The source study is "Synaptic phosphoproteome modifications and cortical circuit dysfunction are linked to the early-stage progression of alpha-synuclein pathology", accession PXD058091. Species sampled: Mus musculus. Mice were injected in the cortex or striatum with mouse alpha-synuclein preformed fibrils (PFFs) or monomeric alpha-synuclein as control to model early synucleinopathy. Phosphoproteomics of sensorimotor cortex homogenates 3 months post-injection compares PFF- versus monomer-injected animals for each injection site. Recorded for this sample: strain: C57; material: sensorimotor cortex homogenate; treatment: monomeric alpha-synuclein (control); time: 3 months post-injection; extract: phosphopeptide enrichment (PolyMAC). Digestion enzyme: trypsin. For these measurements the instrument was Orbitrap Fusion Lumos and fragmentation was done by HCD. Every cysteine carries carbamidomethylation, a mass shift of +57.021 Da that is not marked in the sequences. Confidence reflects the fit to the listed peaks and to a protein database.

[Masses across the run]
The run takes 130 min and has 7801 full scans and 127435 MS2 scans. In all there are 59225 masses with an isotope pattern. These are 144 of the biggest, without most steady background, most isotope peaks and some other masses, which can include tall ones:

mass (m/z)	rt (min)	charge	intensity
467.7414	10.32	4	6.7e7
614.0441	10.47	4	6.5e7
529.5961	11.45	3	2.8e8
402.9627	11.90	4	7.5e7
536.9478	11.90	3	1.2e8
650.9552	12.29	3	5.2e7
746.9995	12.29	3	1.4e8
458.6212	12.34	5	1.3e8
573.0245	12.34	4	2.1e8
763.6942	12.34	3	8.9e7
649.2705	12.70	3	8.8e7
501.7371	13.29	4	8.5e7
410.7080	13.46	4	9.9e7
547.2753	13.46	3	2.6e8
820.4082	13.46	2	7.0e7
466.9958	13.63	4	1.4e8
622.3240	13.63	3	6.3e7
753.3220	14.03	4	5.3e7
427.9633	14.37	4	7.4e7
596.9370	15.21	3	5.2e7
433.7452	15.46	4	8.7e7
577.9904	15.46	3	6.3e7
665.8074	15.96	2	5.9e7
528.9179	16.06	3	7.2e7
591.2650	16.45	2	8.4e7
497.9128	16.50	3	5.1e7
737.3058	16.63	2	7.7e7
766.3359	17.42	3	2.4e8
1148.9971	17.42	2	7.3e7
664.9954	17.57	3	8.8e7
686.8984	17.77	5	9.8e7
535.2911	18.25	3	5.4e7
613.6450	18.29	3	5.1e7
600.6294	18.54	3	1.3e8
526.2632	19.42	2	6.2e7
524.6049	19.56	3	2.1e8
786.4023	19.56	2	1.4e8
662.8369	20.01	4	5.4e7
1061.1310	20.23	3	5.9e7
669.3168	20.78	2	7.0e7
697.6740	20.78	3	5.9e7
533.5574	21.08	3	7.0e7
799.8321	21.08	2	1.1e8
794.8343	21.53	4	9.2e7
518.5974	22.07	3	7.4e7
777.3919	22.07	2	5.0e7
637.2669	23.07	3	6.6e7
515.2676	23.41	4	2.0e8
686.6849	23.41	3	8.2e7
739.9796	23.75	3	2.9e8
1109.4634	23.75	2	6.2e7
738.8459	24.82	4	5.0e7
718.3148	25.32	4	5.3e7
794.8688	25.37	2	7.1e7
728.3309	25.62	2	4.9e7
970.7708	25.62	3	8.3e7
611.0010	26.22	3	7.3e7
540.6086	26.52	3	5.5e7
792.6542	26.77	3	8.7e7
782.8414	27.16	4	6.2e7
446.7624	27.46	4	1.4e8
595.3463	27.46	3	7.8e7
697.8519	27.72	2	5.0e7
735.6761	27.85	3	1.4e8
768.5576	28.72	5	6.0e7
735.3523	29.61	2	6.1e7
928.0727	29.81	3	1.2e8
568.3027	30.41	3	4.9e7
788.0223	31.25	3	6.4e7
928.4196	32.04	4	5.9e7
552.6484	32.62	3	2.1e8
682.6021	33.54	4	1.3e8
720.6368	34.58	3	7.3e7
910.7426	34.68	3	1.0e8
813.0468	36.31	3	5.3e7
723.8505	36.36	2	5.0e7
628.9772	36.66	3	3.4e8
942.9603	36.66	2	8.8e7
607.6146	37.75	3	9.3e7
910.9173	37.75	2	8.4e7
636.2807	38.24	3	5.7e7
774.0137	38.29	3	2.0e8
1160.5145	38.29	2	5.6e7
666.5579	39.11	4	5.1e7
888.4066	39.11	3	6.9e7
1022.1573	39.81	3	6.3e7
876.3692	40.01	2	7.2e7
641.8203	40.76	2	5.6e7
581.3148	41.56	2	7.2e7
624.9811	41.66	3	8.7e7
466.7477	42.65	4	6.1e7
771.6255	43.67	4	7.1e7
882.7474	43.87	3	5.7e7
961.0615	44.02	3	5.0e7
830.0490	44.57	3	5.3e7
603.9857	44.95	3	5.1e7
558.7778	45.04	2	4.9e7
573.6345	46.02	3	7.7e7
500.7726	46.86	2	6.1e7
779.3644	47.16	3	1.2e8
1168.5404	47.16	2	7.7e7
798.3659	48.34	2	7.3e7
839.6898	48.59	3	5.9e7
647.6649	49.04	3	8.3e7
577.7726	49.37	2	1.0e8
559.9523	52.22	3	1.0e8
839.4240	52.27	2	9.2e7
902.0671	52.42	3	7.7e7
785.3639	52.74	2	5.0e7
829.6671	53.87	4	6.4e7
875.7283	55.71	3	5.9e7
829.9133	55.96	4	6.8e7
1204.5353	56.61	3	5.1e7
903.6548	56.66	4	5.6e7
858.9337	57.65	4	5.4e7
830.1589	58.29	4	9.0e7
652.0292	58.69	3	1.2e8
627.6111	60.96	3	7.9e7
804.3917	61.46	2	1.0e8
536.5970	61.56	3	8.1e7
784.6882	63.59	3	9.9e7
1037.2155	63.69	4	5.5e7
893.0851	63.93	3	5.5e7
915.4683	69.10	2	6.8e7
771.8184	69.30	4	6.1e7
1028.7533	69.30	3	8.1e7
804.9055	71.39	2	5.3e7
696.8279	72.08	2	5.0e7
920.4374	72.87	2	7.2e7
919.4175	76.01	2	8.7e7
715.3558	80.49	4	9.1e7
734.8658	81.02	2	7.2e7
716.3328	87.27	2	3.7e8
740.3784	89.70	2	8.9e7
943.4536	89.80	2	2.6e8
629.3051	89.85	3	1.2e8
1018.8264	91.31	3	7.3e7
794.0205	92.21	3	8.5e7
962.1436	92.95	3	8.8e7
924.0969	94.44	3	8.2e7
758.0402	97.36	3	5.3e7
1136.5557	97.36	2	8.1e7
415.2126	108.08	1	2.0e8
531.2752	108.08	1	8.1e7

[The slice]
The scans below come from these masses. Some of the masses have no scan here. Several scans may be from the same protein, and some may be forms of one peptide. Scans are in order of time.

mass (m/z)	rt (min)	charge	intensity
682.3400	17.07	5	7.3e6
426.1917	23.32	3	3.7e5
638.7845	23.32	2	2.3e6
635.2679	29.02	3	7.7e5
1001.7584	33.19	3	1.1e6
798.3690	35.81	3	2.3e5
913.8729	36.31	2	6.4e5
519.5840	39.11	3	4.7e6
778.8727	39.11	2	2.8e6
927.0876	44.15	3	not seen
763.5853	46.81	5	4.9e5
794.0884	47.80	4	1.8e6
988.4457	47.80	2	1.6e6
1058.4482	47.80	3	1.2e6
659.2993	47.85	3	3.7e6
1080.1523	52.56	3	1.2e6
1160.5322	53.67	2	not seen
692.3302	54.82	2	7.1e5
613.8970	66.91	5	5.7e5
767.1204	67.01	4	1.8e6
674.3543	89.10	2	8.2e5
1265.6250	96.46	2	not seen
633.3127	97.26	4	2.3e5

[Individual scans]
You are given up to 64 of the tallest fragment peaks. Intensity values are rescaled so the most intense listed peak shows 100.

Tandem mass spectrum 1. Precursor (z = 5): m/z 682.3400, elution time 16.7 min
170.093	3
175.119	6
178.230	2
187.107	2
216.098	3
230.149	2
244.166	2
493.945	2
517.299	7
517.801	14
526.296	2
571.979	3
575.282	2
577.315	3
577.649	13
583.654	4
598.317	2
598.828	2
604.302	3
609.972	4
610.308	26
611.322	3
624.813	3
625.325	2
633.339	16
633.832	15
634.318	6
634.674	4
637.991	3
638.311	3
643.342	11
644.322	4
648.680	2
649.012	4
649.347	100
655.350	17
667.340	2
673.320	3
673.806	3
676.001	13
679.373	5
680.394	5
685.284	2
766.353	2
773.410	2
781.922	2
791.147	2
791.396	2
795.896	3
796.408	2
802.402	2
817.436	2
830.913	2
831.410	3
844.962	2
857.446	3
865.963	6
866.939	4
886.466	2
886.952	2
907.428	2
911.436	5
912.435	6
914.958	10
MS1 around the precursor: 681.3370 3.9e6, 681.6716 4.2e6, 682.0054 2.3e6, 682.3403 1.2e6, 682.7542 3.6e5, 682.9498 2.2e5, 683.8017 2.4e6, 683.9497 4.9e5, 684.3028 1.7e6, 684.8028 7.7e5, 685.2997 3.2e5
Possible identities: unassigned

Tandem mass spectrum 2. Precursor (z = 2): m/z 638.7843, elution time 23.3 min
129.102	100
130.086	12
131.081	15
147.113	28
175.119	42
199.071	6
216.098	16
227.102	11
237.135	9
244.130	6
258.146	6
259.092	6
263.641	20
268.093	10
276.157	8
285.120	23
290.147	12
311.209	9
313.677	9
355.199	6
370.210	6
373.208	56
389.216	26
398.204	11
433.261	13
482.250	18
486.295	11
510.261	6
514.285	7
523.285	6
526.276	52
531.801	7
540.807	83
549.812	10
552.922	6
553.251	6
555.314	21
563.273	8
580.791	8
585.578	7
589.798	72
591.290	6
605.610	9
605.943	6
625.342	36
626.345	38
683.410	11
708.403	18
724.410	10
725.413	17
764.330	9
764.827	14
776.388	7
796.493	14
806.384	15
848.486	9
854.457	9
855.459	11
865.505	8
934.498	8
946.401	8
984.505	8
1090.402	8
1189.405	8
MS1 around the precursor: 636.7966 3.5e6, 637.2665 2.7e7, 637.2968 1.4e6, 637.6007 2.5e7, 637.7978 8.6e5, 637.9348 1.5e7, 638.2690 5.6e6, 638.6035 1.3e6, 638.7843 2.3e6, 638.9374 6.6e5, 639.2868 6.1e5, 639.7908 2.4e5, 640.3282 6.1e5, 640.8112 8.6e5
Possible identities:
- SQS(+79.97)LKS(+79.97)IPEK, probability 0.99
Peak identities:
129.102	100	y1-H2O+
130.086	12	y1-NH3+
131.081	15	n/a
147.113	28	y1+
175.119	42	n/a
199.071	6	b2-NH3+
216.098	16	b2+
227.102	11	n/a
237.135	9	n/a
244.130	6	n/a
258.146	6	y2-H2O+
259.092	6	n/a
263.641	20	n/a
268.093	10	n/a
276.157	8	y2+
285.120	23	b3-H3PO4+
290.147	12	n/a
311.209	9	n/a
313.677	9	n/a
355.199	6	y3-H2O+
370.210	6	n/a
373.208	56	y3+
389.216	26	n/a
398.204	11	b4-H3PO4+
433.261	13	n/a
482.250	18	y8-H3PO4++
486.295	11	y4+
510.261	6	n/a
514.285	7	n/a
523.285	6	n/a
526.276	52	n/a
531.801	7	n/a
540.807	83	n/a
549.812	10	n/a
552.922	6	n/a
553.251	6	n/a
555.314	21	y5-H3PO4+
563.273	8	n/a
580.791	8	n/a
585.578	7	n/a
589.798	72	prec-H3PO4++
591.290	6	n/a
605.610	9	n/a
605.943	6	n/a
625.342	36	n/a
626.345	38	n/a
683.410	11	y6-H3PO4+
708.403	18	n/a
724.410	10	n/a
725.413	17	n/a
764.330	9	n/a
764.827	14	n/a
776.388	7	n/a
796.493	14	y7-H3PO4+
806.384	15	b7-H3PO4+
848.486	9	n/a
854.457	9	n/a
855.459	11	n/a
865.505	8	n/a
934.498	8	n/a
946.401	8	n/a
984.505	8	n/a
1090.402	8	n/a
1189.405	8	n/a

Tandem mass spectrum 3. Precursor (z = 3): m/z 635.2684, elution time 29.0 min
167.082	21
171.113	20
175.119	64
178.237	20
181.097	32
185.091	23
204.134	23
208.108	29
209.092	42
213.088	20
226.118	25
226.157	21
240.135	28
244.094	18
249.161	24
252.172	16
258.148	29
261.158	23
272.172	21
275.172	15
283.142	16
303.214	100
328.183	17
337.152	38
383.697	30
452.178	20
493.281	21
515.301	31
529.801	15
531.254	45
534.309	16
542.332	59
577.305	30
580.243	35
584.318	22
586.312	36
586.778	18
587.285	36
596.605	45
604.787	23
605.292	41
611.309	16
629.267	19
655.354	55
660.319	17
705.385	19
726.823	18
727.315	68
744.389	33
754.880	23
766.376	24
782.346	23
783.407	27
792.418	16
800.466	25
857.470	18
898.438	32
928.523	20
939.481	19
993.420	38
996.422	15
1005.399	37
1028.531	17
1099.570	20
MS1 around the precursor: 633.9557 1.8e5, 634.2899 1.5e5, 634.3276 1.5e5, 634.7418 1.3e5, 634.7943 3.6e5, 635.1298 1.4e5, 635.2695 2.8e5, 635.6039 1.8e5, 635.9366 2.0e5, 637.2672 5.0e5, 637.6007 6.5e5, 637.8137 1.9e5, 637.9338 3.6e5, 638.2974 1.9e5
Possible identities:
- QPQDEFYDQAS(+79.97)PDKR, probability 0.99
Peak identities:
167.082	21	n/a
171.113	20	n/a
175.119	64	y1+
178.237	20	n/a
181.097	32	n/a
185.091	23	int(PD-CO)
204.134	23	n/a
208.108	29	b2-H2O+
209.092	42	b2-NH3+
213.088	20	int(PD)
226.118	25	b2+
226.157	21	n/a
240.135	28	n/a
244.094	18	int(QD)
249.161	24	n/a
252.172	16	n/a
258.148	29	y4++
261.158	23	n/a
272.172	21	n/a
275.172	15	n/a
283.142	16	n/a
303.214	100	y2+
328.183	17	y6-H3PO4++
337.152	38	b3-NH3+
383.697	30	n/a
452.178	20	b4-NH3+
493.281	21	n/a
515.301	31	y4+
529.801	15	n/a
531.254	45	y9-H3PO4++
534.309	16	n/a
542.332	59	n/a
577.305	30	n/a
580.243	35	y9++
584.318	22	y5-H3PO4+
586.312	36	n/a
586.778	18	n/a
587.285	36	n/a
596.605	45	n/a
604.787	23	y10-H3PO4++
605.292	41	n/a
611.309	16	n/a
629.267	19	prec-H2O+++
655.354	55	y6-H3PO4+
660.319	17	n/a
705.385	19	n/a
726.823	18	y12-H3PO4++
727.315	68	b6-H2O+
744.389	33	n/a
754.880	23	n/a
766.376	24	n/a
782.346	23	n/a
783.407	27	y7-H3PO4+
792.418	16	n/a
800.466	25	n/a
857.470	18	n/a
898.438	32	y8-H3PO4+
928.523	20	n/a
939.481	19	n/a
993.420	38	n/a
996.422	15	y8+
1005.399	37	b8-H2O+
1028.531	17	n/a
1099.570	20	n/a

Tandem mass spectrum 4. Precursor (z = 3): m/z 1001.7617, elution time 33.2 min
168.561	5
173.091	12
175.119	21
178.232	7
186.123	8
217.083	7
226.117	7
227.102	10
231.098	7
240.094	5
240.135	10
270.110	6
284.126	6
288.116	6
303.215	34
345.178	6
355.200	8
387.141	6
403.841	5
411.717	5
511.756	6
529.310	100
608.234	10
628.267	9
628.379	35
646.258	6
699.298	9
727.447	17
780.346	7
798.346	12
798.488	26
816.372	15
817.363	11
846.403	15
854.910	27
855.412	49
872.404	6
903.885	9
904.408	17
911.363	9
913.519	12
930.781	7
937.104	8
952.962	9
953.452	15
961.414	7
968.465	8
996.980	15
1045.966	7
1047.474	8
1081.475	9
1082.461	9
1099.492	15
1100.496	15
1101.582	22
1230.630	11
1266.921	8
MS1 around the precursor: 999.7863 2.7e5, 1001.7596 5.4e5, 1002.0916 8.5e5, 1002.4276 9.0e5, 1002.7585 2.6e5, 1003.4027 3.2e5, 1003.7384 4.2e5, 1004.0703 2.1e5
Possible identities:
- EN(+0.98)GKSEAVGPEPGS(+79.97)S(+79.97)GEETSDAVVPEKR, probability 0.90
Peak identities:
168.561	5	n/a
173.091	12	n/a
175.119	21	y1+
178.232	7	n/a
186.123	8	int(GK)
217.083	7	a2+
226.117	7	n/a
227.102	10	int(PE)
231.098	7	int(ET)
240.094	5	n/a
240.135	10	n/a
270.110	6	n/a
284.126	6	int(GPE)
288.116	6	n/a
303.215	34	y2+
345.178	6	int(KSE)
355.200	8	int(PEK)
387.141	6	n/a
403.841	5	n/a
411.717	5	n/a
511.756	6	n/a
529.310	100	y4+
608.234	10	n/a
628.267	9	b6-H2O+
628.379	35	y5+
646.258	6	b6+
699.298	9	b7-H2O+
727.447	17	y6+
780.346	7	n/a
798.346	12	n/a
798.488	26	y7+
816.372	15	b8+
817.363	11	n/a
846.403	15	n/a
854.910	27	n/a
855.412	49	n/a
872.404	6	n/a
903.885	9	y17-H3PO4++
904.408	17	n/a
911.363	9	n/a
913.519	12	y8+
930.781	7	n/a
937.104	8	n/a
952.962	9	n/a
953.452	15	n/a
961.414	7	n/a
968.465	8	n/a
996.980	15	n/a
1045.966	7	n/a
1047.474	8	n/a
1081.475	9	b11-H2O+
1082.461	9	b11-NH3+
1099.492	15	b11+
1100.496	15	b11+ isotope
1101.582	22	y10+
1230.630	11	y11+
1266.921	8	n/a

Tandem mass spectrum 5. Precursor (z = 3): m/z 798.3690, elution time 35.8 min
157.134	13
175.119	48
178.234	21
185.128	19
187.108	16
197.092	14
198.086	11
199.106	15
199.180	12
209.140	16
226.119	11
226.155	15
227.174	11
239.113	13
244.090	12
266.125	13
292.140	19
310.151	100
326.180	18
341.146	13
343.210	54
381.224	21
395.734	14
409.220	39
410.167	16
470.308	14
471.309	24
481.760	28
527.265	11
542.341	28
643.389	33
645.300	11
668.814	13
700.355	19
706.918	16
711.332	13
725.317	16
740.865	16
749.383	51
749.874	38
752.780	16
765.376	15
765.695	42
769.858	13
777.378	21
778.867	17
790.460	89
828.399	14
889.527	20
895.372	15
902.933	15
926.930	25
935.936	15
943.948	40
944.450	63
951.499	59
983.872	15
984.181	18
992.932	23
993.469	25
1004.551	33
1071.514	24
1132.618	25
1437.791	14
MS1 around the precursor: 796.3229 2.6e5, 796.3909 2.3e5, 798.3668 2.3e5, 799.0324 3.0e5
Possible identities:
- ATHVPENS(+79.97)DTEQDVFTAKPAR, probability 0.65
- ATHVPENSDT(+79.97)EQDVFTAKPAR, probability 0.35
Peak identities under the best match:
157.134	13	n/a
175.119	48	y1+
178.234	21	n/a
185.128	19	n/a
187.108	16	n/a
197.092	14	n/a
198.086	11	n/a
199.106	15	n/a
199.180	12	n/a
209.140	16	n/a
226.119	11	n/a
226.155	15	int(KP)
227.174	11	n/a
239.113	13	int(TH)
244.090	12	n/a
266.125	13	n/a
292.140	19	b3-H2O+
310.151	100	b3+
326.180	18	y3-NH3+
341.146	13	int(PEN)
343.210	54	y3+
381.224	21	a4+
395.734	14	y7++
409.220	39	b4+
410.167	16	n/a
470.308	14	n/a
471.309	24	y4+
481.760	28	n/a
527.265	11	n/a
542.341	28	y5+
643.389	33	y6+
645.300	11	n/a
668.814	13	n/a
700.355	19	n/a
706.918	16	n/a
711.332	13	n/a
725.317	16	n/a
740.865	16	n/a
749.383	51	n/a
749.874	38	n/a
752.780	16	b13++
765.376	15	n/a
765.695	42	n/a
769.858	13	n/a
777.378	21	n/a
778.867	17	n/a
790.460	89	y7+
828.399	14	n/a
889.527	20	y8+
895.372	15	n/a
902.933	15	n/a
926.930	25	n/a
935.936	15	n/a
943.948	40	y17-H3PO4++
944.450	63	y17-H3PO4++ isotope
951.499	59	n/a
983.872	15	n/a
984.181	18	n/a
992.932	23	y17++
993.469	25	n/a
1004.551	33	y9+
1071.514	24	n/a
1132.618	25	y10+
1437.791	14	n/a

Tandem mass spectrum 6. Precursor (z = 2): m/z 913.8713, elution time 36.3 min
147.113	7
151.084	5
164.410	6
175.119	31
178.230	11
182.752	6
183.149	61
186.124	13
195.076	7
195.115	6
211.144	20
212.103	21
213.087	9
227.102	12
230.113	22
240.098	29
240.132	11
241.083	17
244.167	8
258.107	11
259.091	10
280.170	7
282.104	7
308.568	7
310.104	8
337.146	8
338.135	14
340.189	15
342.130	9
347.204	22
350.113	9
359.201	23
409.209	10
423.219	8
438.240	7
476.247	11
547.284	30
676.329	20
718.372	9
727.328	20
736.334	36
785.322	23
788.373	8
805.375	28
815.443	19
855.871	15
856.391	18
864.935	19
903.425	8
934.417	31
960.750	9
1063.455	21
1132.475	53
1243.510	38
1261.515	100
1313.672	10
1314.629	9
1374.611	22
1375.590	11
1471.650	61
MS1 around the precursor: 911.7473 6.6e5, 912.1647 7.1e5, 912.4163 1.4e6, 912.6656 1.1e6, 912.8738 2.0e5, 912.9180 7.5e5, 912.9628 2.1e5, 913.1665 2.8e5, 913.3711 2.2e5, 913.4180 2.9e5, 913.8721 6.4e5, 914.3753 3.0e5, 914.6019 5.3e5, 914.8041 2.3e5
Possible identities:
- QEPIES(+79.97)EEEEAEATR, probability 0.99
Peak identities:
147.113	7	n/a
151.084	5	n/a
164.410	6	n/a
175.119	31	y1+
178.230	11	n/a
182.752	6	n/a
183.149	61	int(PI-CO)
186.124	13	n/a
195.076	7	n/a
195.115	6	n/a
211.144	20	int(PI)
212.103	21	n/a
213.087	9	n/a
227.102	12	int(EP)
230.113	22	a2+
240.098	29	b2-H2O+
240.132	11	n/a
241.083	17	b2-NH3+
244.167	8	n/a
258.107	11	b2+
259.091	10	int(EE)
280.170	7	n/a
282.104	7	n/a
308.568	7	n/a
310.104	8	n/a
337.146	8	n/a
338.135	14	b3-NH3+
340.189	15	int(EPI)
342.130	9	n/a
347.204	22	y3+
350.113	9	n/a
359.201	23	n/a
409.209	10	n/a
423.219	8	n/a
438.240	7	n/a
476.247	11	y4+
547.284	30	y5+
676.329	20	y6+
718.372	9	n/a
727.328	20	n/a
736.334	36	y13-H3PO4++
785.322	23	y13++
788.373	8	n/a
805.375	28	y7+
815.443	19	n/a
855.871	15	n/a
856.391	18	n/a
864.935	19	n/a
903.425	8	n/a
934.417	31	y8+
960.750	9	n/a
1063.455	21	y9+
1132.475	53	y10-H3PO4+
1243.510	38	n/a
1261.515	100	y11-H3PO4+
1313.672	10	n/a
1314.629	9	n/a
1374.611	22	y12-H3PO4+
1375.590	11	n/a
1471.650	61	y13-H3PO4+

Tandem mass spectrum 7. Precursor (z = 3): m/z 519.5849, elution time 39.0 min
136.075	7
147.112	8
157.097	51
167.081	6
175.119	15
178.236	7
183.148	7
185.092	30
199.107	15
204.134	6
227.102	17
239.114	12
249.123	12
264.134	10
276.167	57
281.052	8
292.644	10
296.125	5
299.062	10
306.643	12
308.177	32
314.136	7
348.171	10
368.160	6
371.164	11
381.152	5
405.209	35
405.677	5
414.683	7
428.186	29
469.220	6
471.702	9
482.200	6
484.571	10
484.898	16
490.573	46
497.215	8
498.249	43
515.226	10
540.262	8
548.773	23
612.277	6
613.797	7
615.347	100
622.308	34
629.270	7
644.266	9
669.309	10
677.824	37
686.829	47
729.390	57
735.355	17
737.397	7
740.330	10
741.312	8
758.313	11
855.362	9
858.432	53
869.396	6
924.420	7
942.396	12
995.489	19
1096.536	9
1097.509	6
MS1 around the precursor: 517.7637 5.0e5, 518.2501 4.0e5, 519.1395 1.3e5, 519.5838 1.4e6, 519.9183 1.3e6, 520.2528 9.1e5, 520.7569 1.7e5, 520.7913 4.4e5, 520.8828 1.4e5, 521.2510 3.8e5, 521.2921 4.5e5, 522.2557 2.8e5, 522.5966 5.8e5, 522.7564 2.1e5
Possible identities:
- SPEFTHENPLETR, probability 0.99
Peak identities:
136.075	7	n/a
147.112	8	n/a
157.097	51	a2+
167.081	6	b2-H2O+
175.119	15	y1+
178.236	7	n/a
183.148	7	n/a
185.092	30	b2+
199.107	15	int(PE-CO)
204.134	6	n/a
227.102	17	int(PE)
239.114	12	int(TH)
249.123	12	int(FT)
264.134	10	n/a
276.167	57	y2+
281.052	8	n/a
292.644	10	n/a
296.125	5	b3-H2O+
299.062	10	n/a
306.643	12	n/a
308.177	32	y5++
314.136	7	b3+
348.171	10	n/a
368.160	6	int(THE)
371.164	11	n/a
381.152	5	int(HEN)
405.209	35	y3+
405.677	5	b7-H2O++
414.683	7	b7++
428.186	29	n/a
469.220	6	n/a
471.702	9	b8++
482.200	6	int(THEN)
484.571	10	n/a
484.898	16	n/a
490.573	46	y12+++
497.215	8	n/a
498.249	43	y8++
515.226	10	int(EFTH)
540.262	8	y9-NH3++
548.773	23	y9++
612.277	6	int(PEFTH)
613.797	7	y10-NH3++
615.347	100	y5+
622.308	34	y10++
629.270	7	n/a
644.266	9	n/a
669.309	10	n/a
677.824	37	y11-H2O++
686.829	47	y11++
729.390	57	y6+
735.355	17	y12++
737.397	7	n/a
740.330	10	n/a
741.312	8	n/a
758.313	11	n/a
855.362	9	n/a
858.432	53	y7+
869.396	6	n/a
924.420	7	n/a
942.396	12	b8+
995.489	19	y8+
1096.536	9	y9+
1097.509	6	n/a

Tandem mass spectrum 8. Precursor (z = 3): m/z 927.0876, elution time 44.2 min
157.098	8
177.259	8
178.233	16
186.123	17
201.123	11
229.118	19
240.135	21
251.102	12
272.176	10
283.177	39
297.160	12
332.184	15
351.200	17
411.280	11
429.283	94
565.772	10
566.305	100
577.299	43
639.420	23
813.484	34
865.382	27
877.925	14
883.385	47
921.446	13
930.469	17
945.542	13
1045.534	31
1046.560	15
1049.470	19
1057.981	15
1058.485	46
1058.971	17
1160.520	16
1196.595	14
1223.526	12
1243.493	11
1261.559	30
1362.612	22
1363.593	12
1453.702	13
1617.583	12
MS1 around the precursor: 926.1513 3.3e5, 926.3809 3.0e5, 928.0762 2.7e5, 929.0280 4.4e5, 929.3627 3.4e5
Possible identities:
- APTRGT(+79.97)PPWSDGLTTDDSERPQEGK via the M+1 peak, probability 0.80
- APT(+79.97)RGTPPWSDGLTTDDSERPQEGK via the M+1 peak, probability 0.10
Peak identities under the best match:
157.098	8	n/a
177.259	8	n/a
178.233	16	n/a
186.123	17	y2-H2O+
201.123	11	n/a
229.118	19	n/a
240.135	21	n/a
251.102	12	n/a
272.176	10	n/a
283.177	39	n/a
297.160	12	n/a
332.184	15	b7-H3PO4++
351.200	17	n/a
411.280	11	n/a
429.283	94	n/a
565.772	10	n/a
566.305	100	b6-H3PO4+
577.299	43	n/a
639.420	23	n/a
813.484	34	n/a
865.382	27	n/a
877.925	14	n/a
883.385	47	n/a
921.446	13	n/a
930.469	17	y8+
945.542	13	n/a
1045.534	31	n/a
1046.560	15	n/a
1049.470	19	y19-NH3++
1057.981	15	y19++
1058.485	46	y19++ isotope
1058.971	17	n/a
1160.520	16	y10+
1196.595	14	n/a
1223.526	12	b22++
1243.493	11	n/a
1261.559	30	y11+
1362.612	22	y12+
1363.593	12	n/a
1453.702	13	n/a
1617.583	12	n/a

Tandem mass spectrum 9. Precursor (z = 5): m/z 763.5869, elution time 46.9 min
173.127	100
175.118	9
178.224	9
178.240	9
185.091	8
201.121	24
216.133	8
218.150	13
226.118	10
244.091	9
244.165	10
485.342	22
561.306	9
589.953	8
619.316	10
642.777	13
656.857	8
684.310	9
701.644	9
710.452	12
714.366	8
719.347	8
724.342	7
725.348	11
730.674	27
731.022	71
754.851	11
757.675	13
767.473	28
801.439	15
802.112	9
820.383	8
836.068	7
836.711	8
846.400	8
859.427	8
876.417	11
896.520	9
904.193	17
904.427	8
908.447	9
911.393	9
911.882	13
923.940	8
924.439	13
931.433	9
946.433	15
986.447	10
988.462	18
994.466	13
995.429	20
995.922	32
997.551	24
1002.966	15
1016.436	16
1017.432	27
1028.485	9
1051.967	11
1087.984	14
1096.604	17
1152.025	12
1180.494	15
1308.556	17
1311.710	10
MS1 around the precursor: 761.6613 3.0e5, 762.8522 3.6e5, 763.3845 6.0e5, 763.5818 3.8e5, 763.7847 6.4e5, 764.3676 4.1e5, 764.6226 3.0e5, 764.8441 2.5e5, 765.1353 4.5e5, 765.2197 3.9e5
Possible identities:
- SLDGAAAAESTDRS(+79.97)PRPTSAPAIAQSQVTEGPGAPIKK via the M+1 peak, probability 0.25
- SLDGAAAAESTDRSPRPTS(+79.97)APAIAQSQVTEGPGAPIKK via the M+1 peak, probability 0.15
- SLDGAAAAES(+79.97)TDRSPRPTSAPAIAQSQVTEGPGAPIKK via the M+1 peak, probability 0.10
- another sequence or form, probability 0.50
Peak identities under the best match:
173.127	100	a2+
175.118	9	n/a
178.224	9	n/a
178.240	9	n/a
185.091	8	n/a
201.121	24	b2+
216.133	8	n/a
218.150	13	n/a
226.118	10	int(PGA)
244.091	9	int(DGA)
244.165	10	n/a
485.342	22	y4+
561.306	9	n/a
589.953	8	n/a
619.316	10	n/a
642.777	13	n/a
656.857	8	n/a
684.310	9	n/a
701.644	9	n/a
710.452	12	y7+
714.366	8	n/a
719.347	8	n/a
724.342	7	n/a
725.348	11	n/a
730.674	27	b22+++
731.022	71	n/a
754.851	11	n/a
757.675	13	n/a
767.473	28	y8+
801.439	15	n/a
802.112	9	n/a
820.383	8	n/a
836.068	7	n/a
836.711	8	n/a
846.400	8	n/a
859.427	8	n/a
876.417	11	n/a
896.520	9	y9+
904.193	17	n/a
904.427	8	n/a
908.447	9	n/a
911.393	9	n/a
911.882	13	n/a
923.940	8	n/a
924.439	13	n/a
931.433	9	n/a
946.433	15	n/a
986.447	10	n/a
988.462	18	n/a
994.466	13	n/a
995.429	20	n/a
995.922	32	n/a
997.551	24	y10+
1002.966	15	n/a
1016.436	16	n/a
1017.432	27	n/a
1028.485	9	n/a
1051.967	11	n/a
1087.984	14	n/a
1096.604	17	n/a
1152.025	12	b23++
1180.494	15	n/a
1308.556	17	n/a
1311.710	10	y13+

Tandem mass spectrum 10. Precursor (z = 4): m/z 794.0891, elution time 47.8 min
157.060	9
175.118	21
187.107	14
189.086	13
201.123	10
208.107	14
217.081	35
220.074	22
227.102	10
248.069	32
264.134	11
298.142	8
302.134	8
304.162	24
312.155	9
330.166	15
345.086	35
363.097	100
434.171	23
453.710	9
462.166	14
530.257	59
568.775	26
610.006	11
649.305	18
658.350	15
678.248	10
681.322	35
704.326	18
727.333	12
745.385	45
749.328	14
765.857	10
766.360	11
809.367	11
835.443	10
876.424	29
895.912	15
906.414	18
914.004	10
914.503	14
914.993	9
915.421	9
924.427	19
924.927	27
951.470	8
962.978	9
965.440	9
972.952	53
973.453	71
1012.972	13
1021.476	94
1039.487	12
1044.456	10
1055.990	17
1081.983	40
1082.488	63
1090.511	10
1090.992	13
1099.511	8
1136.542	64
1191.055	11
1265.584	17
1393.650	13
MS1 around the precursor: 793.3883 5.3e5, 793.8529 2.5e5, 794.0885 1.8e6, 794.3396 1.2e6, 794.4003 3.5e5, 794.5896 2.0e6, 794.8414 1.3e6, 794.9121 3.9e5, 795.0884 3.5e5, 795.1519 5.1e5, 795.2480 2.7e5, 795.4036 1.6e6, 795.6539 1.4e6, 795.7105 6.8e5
Possible identities:
- CSDVSELSSS(+79.97)PPGPYHQEPYMSKPEER, probability 0.90
Peak identities:
157.060	9	n/a
175.118	21	y1+
187.107	14	int(VS)
189.086	13	int(SE-CO)
201.123	10	int(LS)
208.107	14	n/a
217.081	35	int(SE)
220.074	22	a2+
227.102	10	int(EP)
248.069	32	b2+
264.134	11	n/a
298.142	8	n/a
302.134	8	int(SDV)
304.162	24	y2+
312.155	9	int(SEL-H2O)
330.166	15	int(SEL)
345.086	35	b3-H2O+
363.097	100	b3+
434.171	23	a4+
453.710	9	n/a
462.166	14	b4+
530.257	59	y4+
568.775	26	y9++
610.006	11	n/a
649.305	18	int(PPGPYH)
658.350	15	y5+
678.248	10	b6+
681.322	35	y17+++
704.326	18	n/a
727.333	12	n/a
745.385	45	y6+
749.328	14	n/a
765.857	10	y12++
766.360	11	y12++ isotope
809.367	11	n/a
835.443	10	n/a
876.424	29	y7+
895.912	15	y14++
906.414	18	n/a
914.004	10	n/a
914.503	14	n/a
914.993	9	n/a
915.421	9	y15-H2O++
924.427	19	y15++
924.927	27	y15++ isotope
951.470	8	n/a
962.978	9	n/a
965.440	9	n/a
972.952	53	y16++
973.453	71	y16++ isotope
1012.972	13	y17-NH3++
1021.476	94	y17++
1039.487	12	y8+
1044.456	10	n/a
1055.990	17	y18-H3PO4++
1081.983	40	n/a
1082.488	63	n/a
1090.511	10	n/a
1090.992	13	n/a
1099.511	8	y19-H3PO4++
1136.542	64	y9+
1191.055	11	n/a
1265.584	17	y10+
1393.650	13	y11+

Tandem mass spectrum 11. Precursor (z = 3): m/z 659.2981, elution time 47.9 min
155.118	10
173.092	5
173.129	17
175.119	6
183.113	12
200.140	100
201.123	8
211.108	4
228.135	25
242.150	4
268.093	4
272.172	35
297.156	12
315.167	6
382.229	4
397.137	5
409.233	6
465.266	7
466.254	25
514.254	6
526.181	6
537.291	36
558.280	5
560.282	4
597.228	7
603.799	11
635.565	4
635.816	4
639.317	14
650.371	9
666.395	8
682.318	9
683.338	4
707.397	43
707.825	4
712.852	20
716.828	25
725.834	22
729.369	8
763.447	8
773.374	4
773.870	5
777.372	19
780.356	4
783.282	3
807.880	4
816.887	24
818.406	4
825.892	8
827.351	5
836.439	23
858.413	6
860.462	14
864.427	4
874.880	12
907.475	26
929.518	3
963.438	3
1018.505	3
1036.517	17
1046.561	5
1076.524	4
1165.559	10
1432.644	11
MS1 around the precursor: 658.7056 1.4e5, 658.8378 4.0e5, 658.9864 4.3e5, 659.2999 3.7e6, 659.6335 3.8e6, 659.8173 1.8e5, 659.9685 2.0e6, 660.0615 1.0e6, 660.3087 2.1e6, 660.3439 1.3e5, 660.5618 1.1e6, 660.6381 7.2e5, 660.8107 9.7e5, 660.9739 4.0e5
Possible identities:
- NISLSS(+79.97)EEEAEGLAGHPR, probability 0.90
- NISLS(+79.97)SEEEAEGLAGHPR, probability 0.10
Peak identities under the best match:
155.118	10	n/a
173.092	5	n/a
173.129	17	int(IS-CO)
175.119	6	y1+
183.113	12	int(IS-H2O)
200.140	100	a2+
201.123	8	int(IS)
211.108	4	b2-NH3+
228.135	25	b2+
242.150	4	int(GLA)
268.093	4	n/a
272.172	35	y2+
297.156	12	b3-H2O+
315.167	6	b3+
382.229	4	n/a
397.137	5	n/a
409.233	6	y3+
465.266	7	n/a
466.254	25	y4+
514.254	6	n/a
526.181	6	n/a
537.291	36	y5+
558.280	5	n/a
560.282	4	n/a
597.228	7	n/a
603.799	11	n/a
635.565	4	n/a
635.816	4	n/a
639.317	14	n/a
650.371	9	y6+
666.395	8	n/a
682.318	9	y13-H3PO4++
683.338	4	n/a
707.397	43	y7+
707.825	4	n/a
712.852	20	n/a
716.828	25	n/a
725.834	22	y14-H3PO4++
729.369	8	n/a
763.447	8	n/a
773.374	4	n/a
773.870	5	n/a
777.372	19	n/a
780.356	4	n/a
783.282	3	n/a
807.880	4	n/a
816.887	24	n/a
818.406	4	n/a
825.892	8	y16-H3PO4++
827.351	5	n/a
836.439	23	y8+
858.413	6	n/a
860.462	14	n/a
864.427	4	n/a
874.880	12	y16++
907.475	26	y9+
929.518	3	n/a
963.438	3	n/a
1018.505	3	y10-H2O+
1036.517	17	y10+
1046.561	5	n/a
1076.524	4	n/a
1165.559	10	y11+
1432.644	11	n/a

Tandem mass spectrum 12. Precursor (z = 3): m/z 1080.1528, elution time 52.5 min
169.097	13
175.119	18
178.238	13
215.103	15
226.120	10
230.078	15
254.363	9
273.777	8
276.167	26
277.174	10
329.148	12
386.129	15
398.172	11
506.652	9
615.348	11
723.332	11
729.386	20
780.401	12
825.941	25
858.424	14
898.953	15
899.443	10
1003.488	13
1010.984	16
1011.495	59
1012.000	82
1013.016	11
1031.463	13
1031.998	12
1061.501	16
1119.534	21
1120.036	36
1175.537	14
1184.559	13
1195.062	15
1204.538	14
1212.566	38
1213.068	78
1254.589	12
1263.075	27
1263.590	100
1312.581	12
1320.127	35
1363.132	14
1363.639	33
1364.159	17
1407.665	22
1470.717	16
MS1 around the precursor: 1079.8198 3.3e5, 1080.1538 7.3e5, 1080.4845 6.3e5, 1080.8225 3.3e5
Against scan 7, this peptide measures about 1681.70 Da heavier. The peaks in common include that scan's y1+, y2+, y5+, y6+ and y7+.
Possible identities:
- VDNSSLTGESEPQ(+0.98)TRSPEFT(+79.97)HENPLETR, probability 0.80
- another sequence or form, probability 0.20
Peak identities:
169.097	13	n/a
175.119	18	y1+
178.238	13	n/a
215.103	15	b2+
226.120	10	n/a
230.078	15	n/a
254.363	9	n/a
273.777	8	n/a
276.167	26	y2+
277.174	10	n/a
329.148	12	b3+
386.129	15	n/a
398.172	11	b4-H2O+
506.652	9	n/a
615.348	11	y5+
723.332	11	n/a
729.386	20	y6+
780.401	12	n/a
825.941	25	n/a
858.424	14	y7+
898.953	15	n/a
899.443	10	n/a
1003.488	13	n/a
1010.984	16	n/a
1011.495	59	y17-H3PO4++
1012.000	82	y17-H3PO4++ isotope
1013.016	11	n/a
1031.463	13	n/a
1031.998	12	n/a
1061.501	16	n/a
1119.534	21	y19-H3PO4++
1120.036	36	y19-H3PO4++ isotope
1175.537	14	n/a
1184.559	13	n/a
1195.062	15	n/a
1204.538	14	n/a
1212.566	38	y21-H3PO4++
1213.068	78	y21-H3PO4++ isotope
1254.589	12	n/a
1263.075	27	y22-H3PO4++
1263.590	100	n/a
1312.581	12	n/a
1320.127	35	n/a
1363.132	14	y24-H3PO4++
1363.639	33	y24-H3PO4++ isotope
1364.159	17	n/a
1407.665	22	n/a
1470.717	16	n/a

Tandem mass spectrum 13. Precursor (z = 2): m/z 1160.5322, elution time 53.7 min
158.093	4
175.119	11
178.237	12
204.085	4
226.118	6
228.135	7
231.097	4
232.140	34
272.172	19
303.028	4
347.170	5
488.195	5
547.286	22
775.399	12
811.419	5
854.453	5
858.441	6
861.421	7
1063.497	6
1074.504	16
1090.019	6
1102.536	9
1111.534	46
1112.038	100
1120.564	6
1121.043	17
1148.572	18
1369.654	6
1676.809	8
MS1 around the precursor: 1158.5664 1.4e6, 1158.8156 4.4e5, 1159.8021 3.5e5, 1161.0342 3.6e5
Possible identities:
- TEQELPRPQS(+79.97)PSDLDSLDGR, probability 0.90
Peak identities:
158.093	4	y1-NH3+
175.119	11	y1+
178.237	12	n/a
204.085	4	n/a
226.118	6	int(PQ)
228.135	7	n/a
231.097	4	b2+
232.140	34	y2+
272.172	19	n/a
303.028	4	n/a
347.170	5	y3+
488.195	5	b4+
547.286	22	y5+
775.399	12	y7+
811.419	5	n/a
854.453	5	b7+
858.441	6	n/a
861.421	7	n/a
1063.497	6	n/a
1074.504	16	y10+
1090.019	6	n/a
1102.536	9	n/a
1111.534	46	prec-H3PO4++
1112.038	100	prec-H3PO4++ isotope
1120.564	6	n/a
1121.043	17	n/a
1148.572	18	b10-H3PO4+
1369.654	6	n/a
1676.809	8	n/a

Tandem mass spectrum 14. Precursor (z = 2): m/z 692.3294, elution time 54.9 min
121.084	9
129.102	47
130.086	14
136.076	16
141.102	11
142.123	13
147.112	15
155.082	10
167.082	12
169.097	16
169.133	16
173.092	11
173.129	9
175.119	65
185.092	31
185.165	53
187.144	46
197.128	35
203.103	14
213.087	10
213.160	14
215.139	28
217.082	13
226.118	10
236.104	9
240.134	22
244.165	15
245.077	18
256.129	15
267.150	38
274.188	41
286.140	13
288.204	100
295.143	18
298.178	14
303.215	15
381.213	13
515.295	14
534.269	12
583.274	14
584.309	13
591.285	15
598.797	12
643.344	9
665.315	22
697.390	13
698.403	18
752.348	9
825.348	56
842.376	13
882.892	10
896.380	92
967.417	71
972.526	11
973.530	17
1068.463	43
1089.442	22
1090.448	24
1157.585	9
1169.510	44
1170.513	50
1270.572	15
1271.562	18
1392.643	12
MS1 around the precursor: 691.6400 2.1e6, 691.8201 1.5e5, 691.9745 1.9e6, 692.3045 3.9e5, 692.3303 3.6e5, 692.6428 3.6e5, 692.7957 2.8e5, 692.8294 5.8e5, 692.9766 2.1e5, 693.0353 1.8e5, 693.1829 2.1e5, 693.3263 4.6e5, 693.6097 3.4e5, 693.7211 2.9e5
Possible identities:
- ITTTAACMMDLR, probability 0.99
Peak identities:
121.084	9	n/a
129.102	47	n/a
130.086	14	n/a
136.076	16	n/a
141.102	11	n/a
142.123	13	n/a
147.112	15	n/a
155.082	10	int(TA-H2O)
167.082	12	n/a
169.097	16	n/a
169.133	16	n/a
173.092	11	int(TA)
173.129	9	n/a
175.119	65	y1+
185.092	31	int(TT-H2O)
185.165	53	n/a
187.144	46	a2+
197.128	35	b2-H2O+
203.103	14	int(TT)
213.087	10	n/a
213.160	14	n/a
215.139	28	b2+
217.082	13	n/a
226.118	10	n/a
236.104	9	n/a
240.134	22	n/a
244.165	15	n/a
245.077	18	n/a
256.129	15	n/a
267.150	38	n/a
274.188	41	n/a
286.140	13	n/a
288.204	100	y2+
295.143	18	n/a
298.178	14	b3-H2O+
303.215	15	n/a
381.213	13	n/a
515.295	14	n/a
534.269	12	y4+
583.274	14	n/a
584.309	13	n/a
591.285	15	n/a
598.797	12	n/a
643.344	9	n/a
665.315	22	y5+
697.390	13	n/a
698.403	18	n/a
752.348	9	n/a
825.348	56	y6+
842.376	13	n/a
882.892	10	n/a
896.380	92	y7+
967.417	71	y8+
972.526	11	n/a
973.530	17	n/a
1068.463	43	y9+
1089.442	22	n/a
1090.448	24	n/a
1157.585	9	n/a
1169.510	44	y10+
1170.513	50	y10+ isotope
1270.572	15	y11+
1271.562	18	n/a
1392.643	12	n/a

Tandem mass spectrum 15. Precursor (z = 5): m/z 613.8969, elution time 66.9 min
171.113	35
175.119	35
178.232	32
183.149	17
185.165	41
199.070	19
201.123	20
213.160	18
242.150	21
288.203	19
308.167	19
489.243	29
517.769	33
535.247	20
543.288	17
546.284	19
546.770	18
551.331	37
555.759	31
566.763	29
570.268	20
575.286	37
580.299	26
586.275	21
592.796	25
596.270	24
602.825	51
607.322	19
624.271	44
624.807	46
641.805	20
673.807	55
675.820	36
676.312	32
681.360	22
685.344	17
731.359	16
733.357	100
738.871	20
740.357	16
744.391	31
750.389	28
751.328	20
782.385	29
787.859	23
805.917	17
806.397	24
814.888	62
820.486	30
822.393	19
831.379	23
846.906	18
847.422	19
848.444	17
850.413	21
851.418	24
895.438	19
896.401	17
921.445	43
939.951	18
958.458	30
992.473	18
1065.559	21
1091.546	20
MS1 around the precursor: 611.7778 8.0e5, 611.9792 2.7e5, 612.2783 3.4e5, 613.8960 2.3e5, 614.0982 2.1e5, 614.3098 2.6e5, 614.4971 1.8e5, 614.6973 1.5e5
Possible identities:
- LGIAVIHGEAQDAESDLVDGRHS(+79.97)PPM(+15.99)VR, probability 0.90
Peak identities:
171.113	35	b2+
175.119	35	y1+
178.232	32	n/a
183.149	17	n/a
185.165	41	n/a
199.070	19	n/a
201.123	20	n/a
213.160	18	n/a
242.150	21	int(GIA)
288.203	19	n/a
308.167	19	y5++
489.243	29	n/a
517.769	33	y9-H3PO4++
535.247	20	n/a
543.288	17	n/a
546.284	19	n/a
546.770	18	n/a
551.331	37	y5-CH4SO+
555.759	31	n/a
566.763	29	y9++
570.268	20	n/a
575.286	37	y10-H3PO4++
580.299	26	n/a
586.275	21	n/a
592.796	25	n/a
596.270	24	n/a
602.825	51	b12++
607.322	19	n/a
624.271	44	y10++
624.807	46	n/a
641.805	20	y11-CH4SO++
673.807	55	y11++
675.820	36	n/a
676.312	32	n/a
681.360	22	y12-H3PO4++
685.344	17	n/a
731.359	16	n/a
733.357	100	n/a
738.871	20	y13-H3PO4++
740.357	16	n/a
744.391	31	n/a
750.389	28	n/a
751.328	20	n/a
782.385	29	y14-H3PO4++
787.859	23	y13++
805.917	17	n/a
806.397	24	n/a
814.888	62	n/a
820.486	30	n/a
822.393	19	n/a
831.379	23	y14++
846.906	18	y15-H3PO4++
847.422	19	n/a
848.444	17	n/a
850.413	21	n/a
851.418	24	b17-H2O++
895.438	19	n/a
896.401	17	n/a
921.445	43	n/a
939.951	18	y17-H3PO4++
958.458	30	n/a
992.473	18	n/a
1065.559	21	n/a
1091.546	20	n/a

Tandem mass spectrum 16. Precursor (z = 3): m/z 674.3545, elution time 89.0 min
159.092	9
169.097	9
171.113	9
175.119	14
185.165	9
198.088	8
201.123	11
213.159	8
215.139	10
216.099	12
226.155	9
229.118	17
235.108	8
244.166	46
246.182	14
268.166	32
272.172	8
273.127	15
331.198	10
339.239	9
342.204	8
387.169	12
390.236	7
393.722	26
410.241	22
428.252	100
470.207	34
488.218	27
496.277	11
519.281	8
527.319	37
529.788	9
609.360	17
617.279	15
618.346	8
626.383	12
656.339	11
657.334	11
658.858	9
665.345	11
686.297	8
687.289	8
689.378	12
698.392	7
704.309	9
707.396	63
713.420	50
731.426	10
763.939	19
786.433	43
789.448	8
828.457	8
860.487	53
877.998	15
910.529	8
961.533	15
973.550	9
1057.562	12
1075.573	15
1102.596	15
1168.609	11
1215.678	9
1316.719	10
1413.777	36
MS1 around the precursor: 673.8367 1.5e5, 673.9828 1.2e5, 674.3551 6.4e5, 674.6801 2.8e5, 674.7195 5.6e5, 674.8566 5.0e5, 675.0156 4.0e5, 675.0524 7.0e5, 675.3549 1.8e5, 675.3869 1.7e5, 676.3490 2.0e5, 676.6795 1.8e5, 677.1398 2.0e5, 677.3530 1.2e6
Possible identities: unknown

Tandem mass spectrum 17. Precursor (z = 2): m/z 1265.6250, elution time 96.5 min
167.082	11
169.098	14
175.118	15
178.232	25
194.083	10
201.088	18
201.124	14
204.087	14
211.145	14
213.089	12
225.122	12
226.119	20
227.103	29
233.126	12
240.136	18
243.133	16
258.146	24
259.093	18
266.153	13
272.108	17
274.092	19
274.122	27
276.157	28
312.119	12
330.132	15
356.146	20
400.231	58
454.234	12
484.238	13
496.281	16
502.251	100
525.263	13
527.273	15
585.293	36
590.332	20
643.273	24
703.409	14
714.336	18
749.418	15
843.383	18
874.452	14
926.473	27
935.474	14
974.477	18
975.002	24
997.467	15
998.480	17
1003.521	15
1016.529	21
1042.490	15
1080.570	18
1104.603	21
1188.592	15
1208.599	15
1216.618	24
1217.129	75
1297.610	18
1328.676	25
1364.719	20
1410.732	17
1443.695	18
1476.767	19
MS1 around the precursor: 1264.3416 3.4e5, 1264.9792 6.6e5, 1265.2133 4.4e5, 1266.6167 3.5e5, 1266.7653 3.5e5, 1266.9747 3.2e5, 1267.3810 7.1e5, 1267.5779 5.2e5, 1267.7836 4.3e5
Possible identities:
- ICKPLHELIMQLLEET(+79.97)PEEK, probability 0.90
Peak identities:
167.082	11	n/a
169.098	14	n/a
175.118	15	n/a
178.232	25	n/a
194.083	10	n/a
201.088	18	n/a
201.124	14	n/a
204.087	14	n/a
211.145	14	n/a
213.089	12	n/a
225.122	12	n/a
226.119	20	n/a
227.103	29	n/a
233.126	12	n/a
240.136	18	n/a
243.133	16	n/a
258.146	24	y2-H2O+
259.093	18	n/a
266.153	13	n/a
272.108	17	n/a
274.092	19	n/a
274.122	27	b2+
276.157	28	y2+
312.119	12	n/a
330.132	15	n/a
356.146	20	int(PEE)
400.231	58	n/a
454.234	12	n/a
484.238	13	y4-H2O+
496.281	16	n/a
502.251	100	y4+
525.263	13	n/a
527.273	15	n/a
585.293	36	y5-H3PO4+
590.332	20	int(PLHEL)
643.273	24	n/a
703.409	14	n/a
714.336	18	y6-H3PO4+
749.418	15	b6+
843.383	18	y7-H3PO4+
874.452	14	n/a
926.473	27	n/a
935.474	14	n/a
974.477	18	n/a
975.002	24	n/a
997.467	15	n/a
998.480	17	n/a
1003.521	15	n/a
1016.529	21	n/a
1042.490	15	n/a
1080.570	18	n/a
1104.603	21	b9+
1188.592	15	n/a
1208.599	15	n/a
1216.618	24	prec-H3PO4++
1217.129	75	n/a
1297.610	18	n/a
1328.676	25	n/a
1364.719	20	n/a
1410.732	17	n/a
1443.695	18	n/a
1476.767	19	n/a

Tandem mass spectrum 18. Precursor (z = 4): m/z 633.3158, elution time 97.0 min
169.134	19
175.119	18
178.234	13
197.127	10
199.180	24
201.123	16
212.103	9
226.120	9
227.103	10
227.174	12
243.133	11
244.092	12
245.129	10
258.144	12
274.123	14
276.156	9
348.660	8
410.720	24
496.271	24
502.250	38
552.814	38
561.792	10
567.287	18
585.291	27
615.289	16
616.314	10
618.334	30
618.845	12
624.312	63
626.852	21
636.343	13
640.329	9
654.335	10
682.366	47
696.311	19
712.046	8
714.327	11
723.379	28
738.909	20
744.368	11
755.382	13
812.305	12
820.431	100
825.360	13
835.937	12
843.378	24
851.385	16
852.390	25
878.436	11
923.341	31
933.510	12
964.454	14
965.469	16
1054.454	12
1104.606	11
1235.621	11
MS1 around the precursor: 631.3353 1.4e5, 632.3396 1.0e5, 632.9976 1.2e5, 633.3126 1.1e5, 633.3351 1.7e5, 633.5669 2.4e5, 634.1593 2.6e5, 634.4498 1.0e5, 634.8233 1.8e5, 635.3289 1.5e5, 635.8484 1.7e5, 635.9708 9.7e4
The same neutral mass as scan 17, in a different charge state. The peaks in common include that scan's b2+, b9+, y2+ and y4+.
Possible identities:
- ICKPLHELIMQLLEET(+79.97)PEEK, probability 0.99
Peak identities:
169.134	19	n/a
175.119	18	n/a
178.234	13	n/a
197.127	10	n/a
199.180	24	n/a
201.123	16	n/a
212.103	9	n/a
226.120	9	n/a
227.103	10	n/a
227.174	12	n/a
243.133	11	n/a
244.092	12	n/a
245.129	10	n/a
258.144	12	y2-H2O+
274.123	14	b2+
276.156	9	y2+
348.660	8	n/a
410.720	24	n/a
496.271	24	b8++
502.250	38	y4+
552.814	38	b9++
561.792	10	n/a
567.287	18	n/a
585.291	27	y5-H3PO4+
615.289	16	n/a
616.314	10	n/a
618.334	30	b10++
618.845	12	n/a
624.312	63	n/a
626.852	21	n/a
636.343	13	n/a
640.329	9	n/a
654.335	10	n/a
682.366	47	b11++
696.311	19	n/a
712.046	8	n/a
714.327	11	y6-H3PO4+
723.379	28	n/a
738.909	20	b12++
744.368	11	n/a
755.382	13	n/a
812.305	12	y6+
820.431	100	n/a
825.360	13	n/a
835.937	12	n/a
843.378	24	y7-H3PO4+
851.385	16	n/a
852.390	25	n/a
878.436	11	n/a
923.341	31	y7-H2O+
933.510	12	n/a
964.454	14	n/a
965.469	16	n/a
1054.454	12	y8+
1104.606	11	b9+
1235.621	11	n/a
Likely also present: LAMQEFMILPVGASSFR [z=3] - y1+ 175.119, y5+ 567.287, y6+ 624.312, y7+ 723.379, y8+ 820.431, y9+ 933.510

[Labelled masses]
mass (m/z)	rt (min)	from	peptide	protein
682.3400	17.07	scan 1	unlabelled	-
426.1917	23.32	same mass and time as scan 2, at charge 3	SQS(+79.97)LKS(+79.97)IPEK	Lrrc8c
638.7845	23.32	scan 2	SQS(+79.97)LKS(+79.97)IPEK	Lrrc8c
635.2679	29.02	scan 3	QPQDEFYDQAS(+79.97)PDKR	Pcdh9
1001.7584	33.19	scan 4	EN(+0.98)GKSEAVGPEPGS(+79.97)S(+79.97)GEETSDAVVPEKR	Fam13c
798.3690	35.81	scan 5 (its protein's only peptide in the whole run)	ATHVPENS(+79.97)DTEQDVFTAKPAR (site uncertain)	Znf106 (rests on one peptide)
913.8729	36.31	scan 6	QEPIES(+79.97)EEEEAEATR	Hdac4
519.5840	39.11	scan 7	SPEFTHENPLETR	Atp1a2
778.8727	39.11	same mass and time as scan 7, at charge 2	SPEFTHENPLETR	Atp1a2
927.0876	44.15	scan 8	APTRGT(+79.97)PPWSDGLTTDDSERPQEGK via the M+1 peak (site uncertain)	Rabl6
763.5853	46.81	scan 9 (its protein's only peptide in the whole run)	SLDGAAAAESTDRS(+79.97)PRPTSAPAIAQSQVTEGPGAPIKK via the M+1 peak (only a guess)	Epb41, if the peptide is right (rests on one peptide)
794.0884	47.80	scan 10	CSDVSELSSS(+79.97)PPGPYHQEPYMSKPEER	Prkab1
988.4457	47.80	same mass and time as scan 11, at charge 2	NISLSS(+79.97)EEEAEGLAGHPR (site uncertain)	Rabl6
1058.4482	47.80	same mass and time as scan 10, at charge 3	CSDVSELSSS(+79.97)PPGPYHQEPYMSKPEER	Prkab1
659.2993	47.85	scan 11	NISLSS(+79.97)EEEAEGLAGHPR (site uncertain)	Rabl6
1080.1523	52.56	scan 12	VDNSSLTGESEPQ(+0.98)TRSPEFT(+79.97)HENPLETR (uncertain)	Atp1a2, if the peptide is right
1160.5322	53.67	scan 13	TEQELPRPQS(+79.97)PSDLDSLDGR	Atn1
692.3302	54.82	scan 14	ITTTAACMMDLR	Gabrb3 (or a close relative)
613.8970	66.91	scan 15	LGIAVIHGEAQDAESDLVDGRHS(+79.97)PPM(+15.99)VR	Prpsap2
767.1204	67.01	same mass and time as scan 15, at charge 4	LGIAVIHGEAQDAESDLVDGRHS(+79.97)PPM(+15.99)VR	Prpsap2
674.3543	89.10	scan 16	unlabelled	-
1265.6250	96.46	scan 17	ICKPLHELIMQLLEET(+79.97)PEEK	Pafah1b2
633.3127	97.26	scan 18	ICKPLHELIMQLLEET(+79.97)PEEK	Pafah1b2

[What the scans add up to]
- Scans 8 and 11: 2 peptides of Rab-like protein 6 (Rabl6, Q5U3K5). These scans cover residues 478-495 and 521-545 of its 725 residues.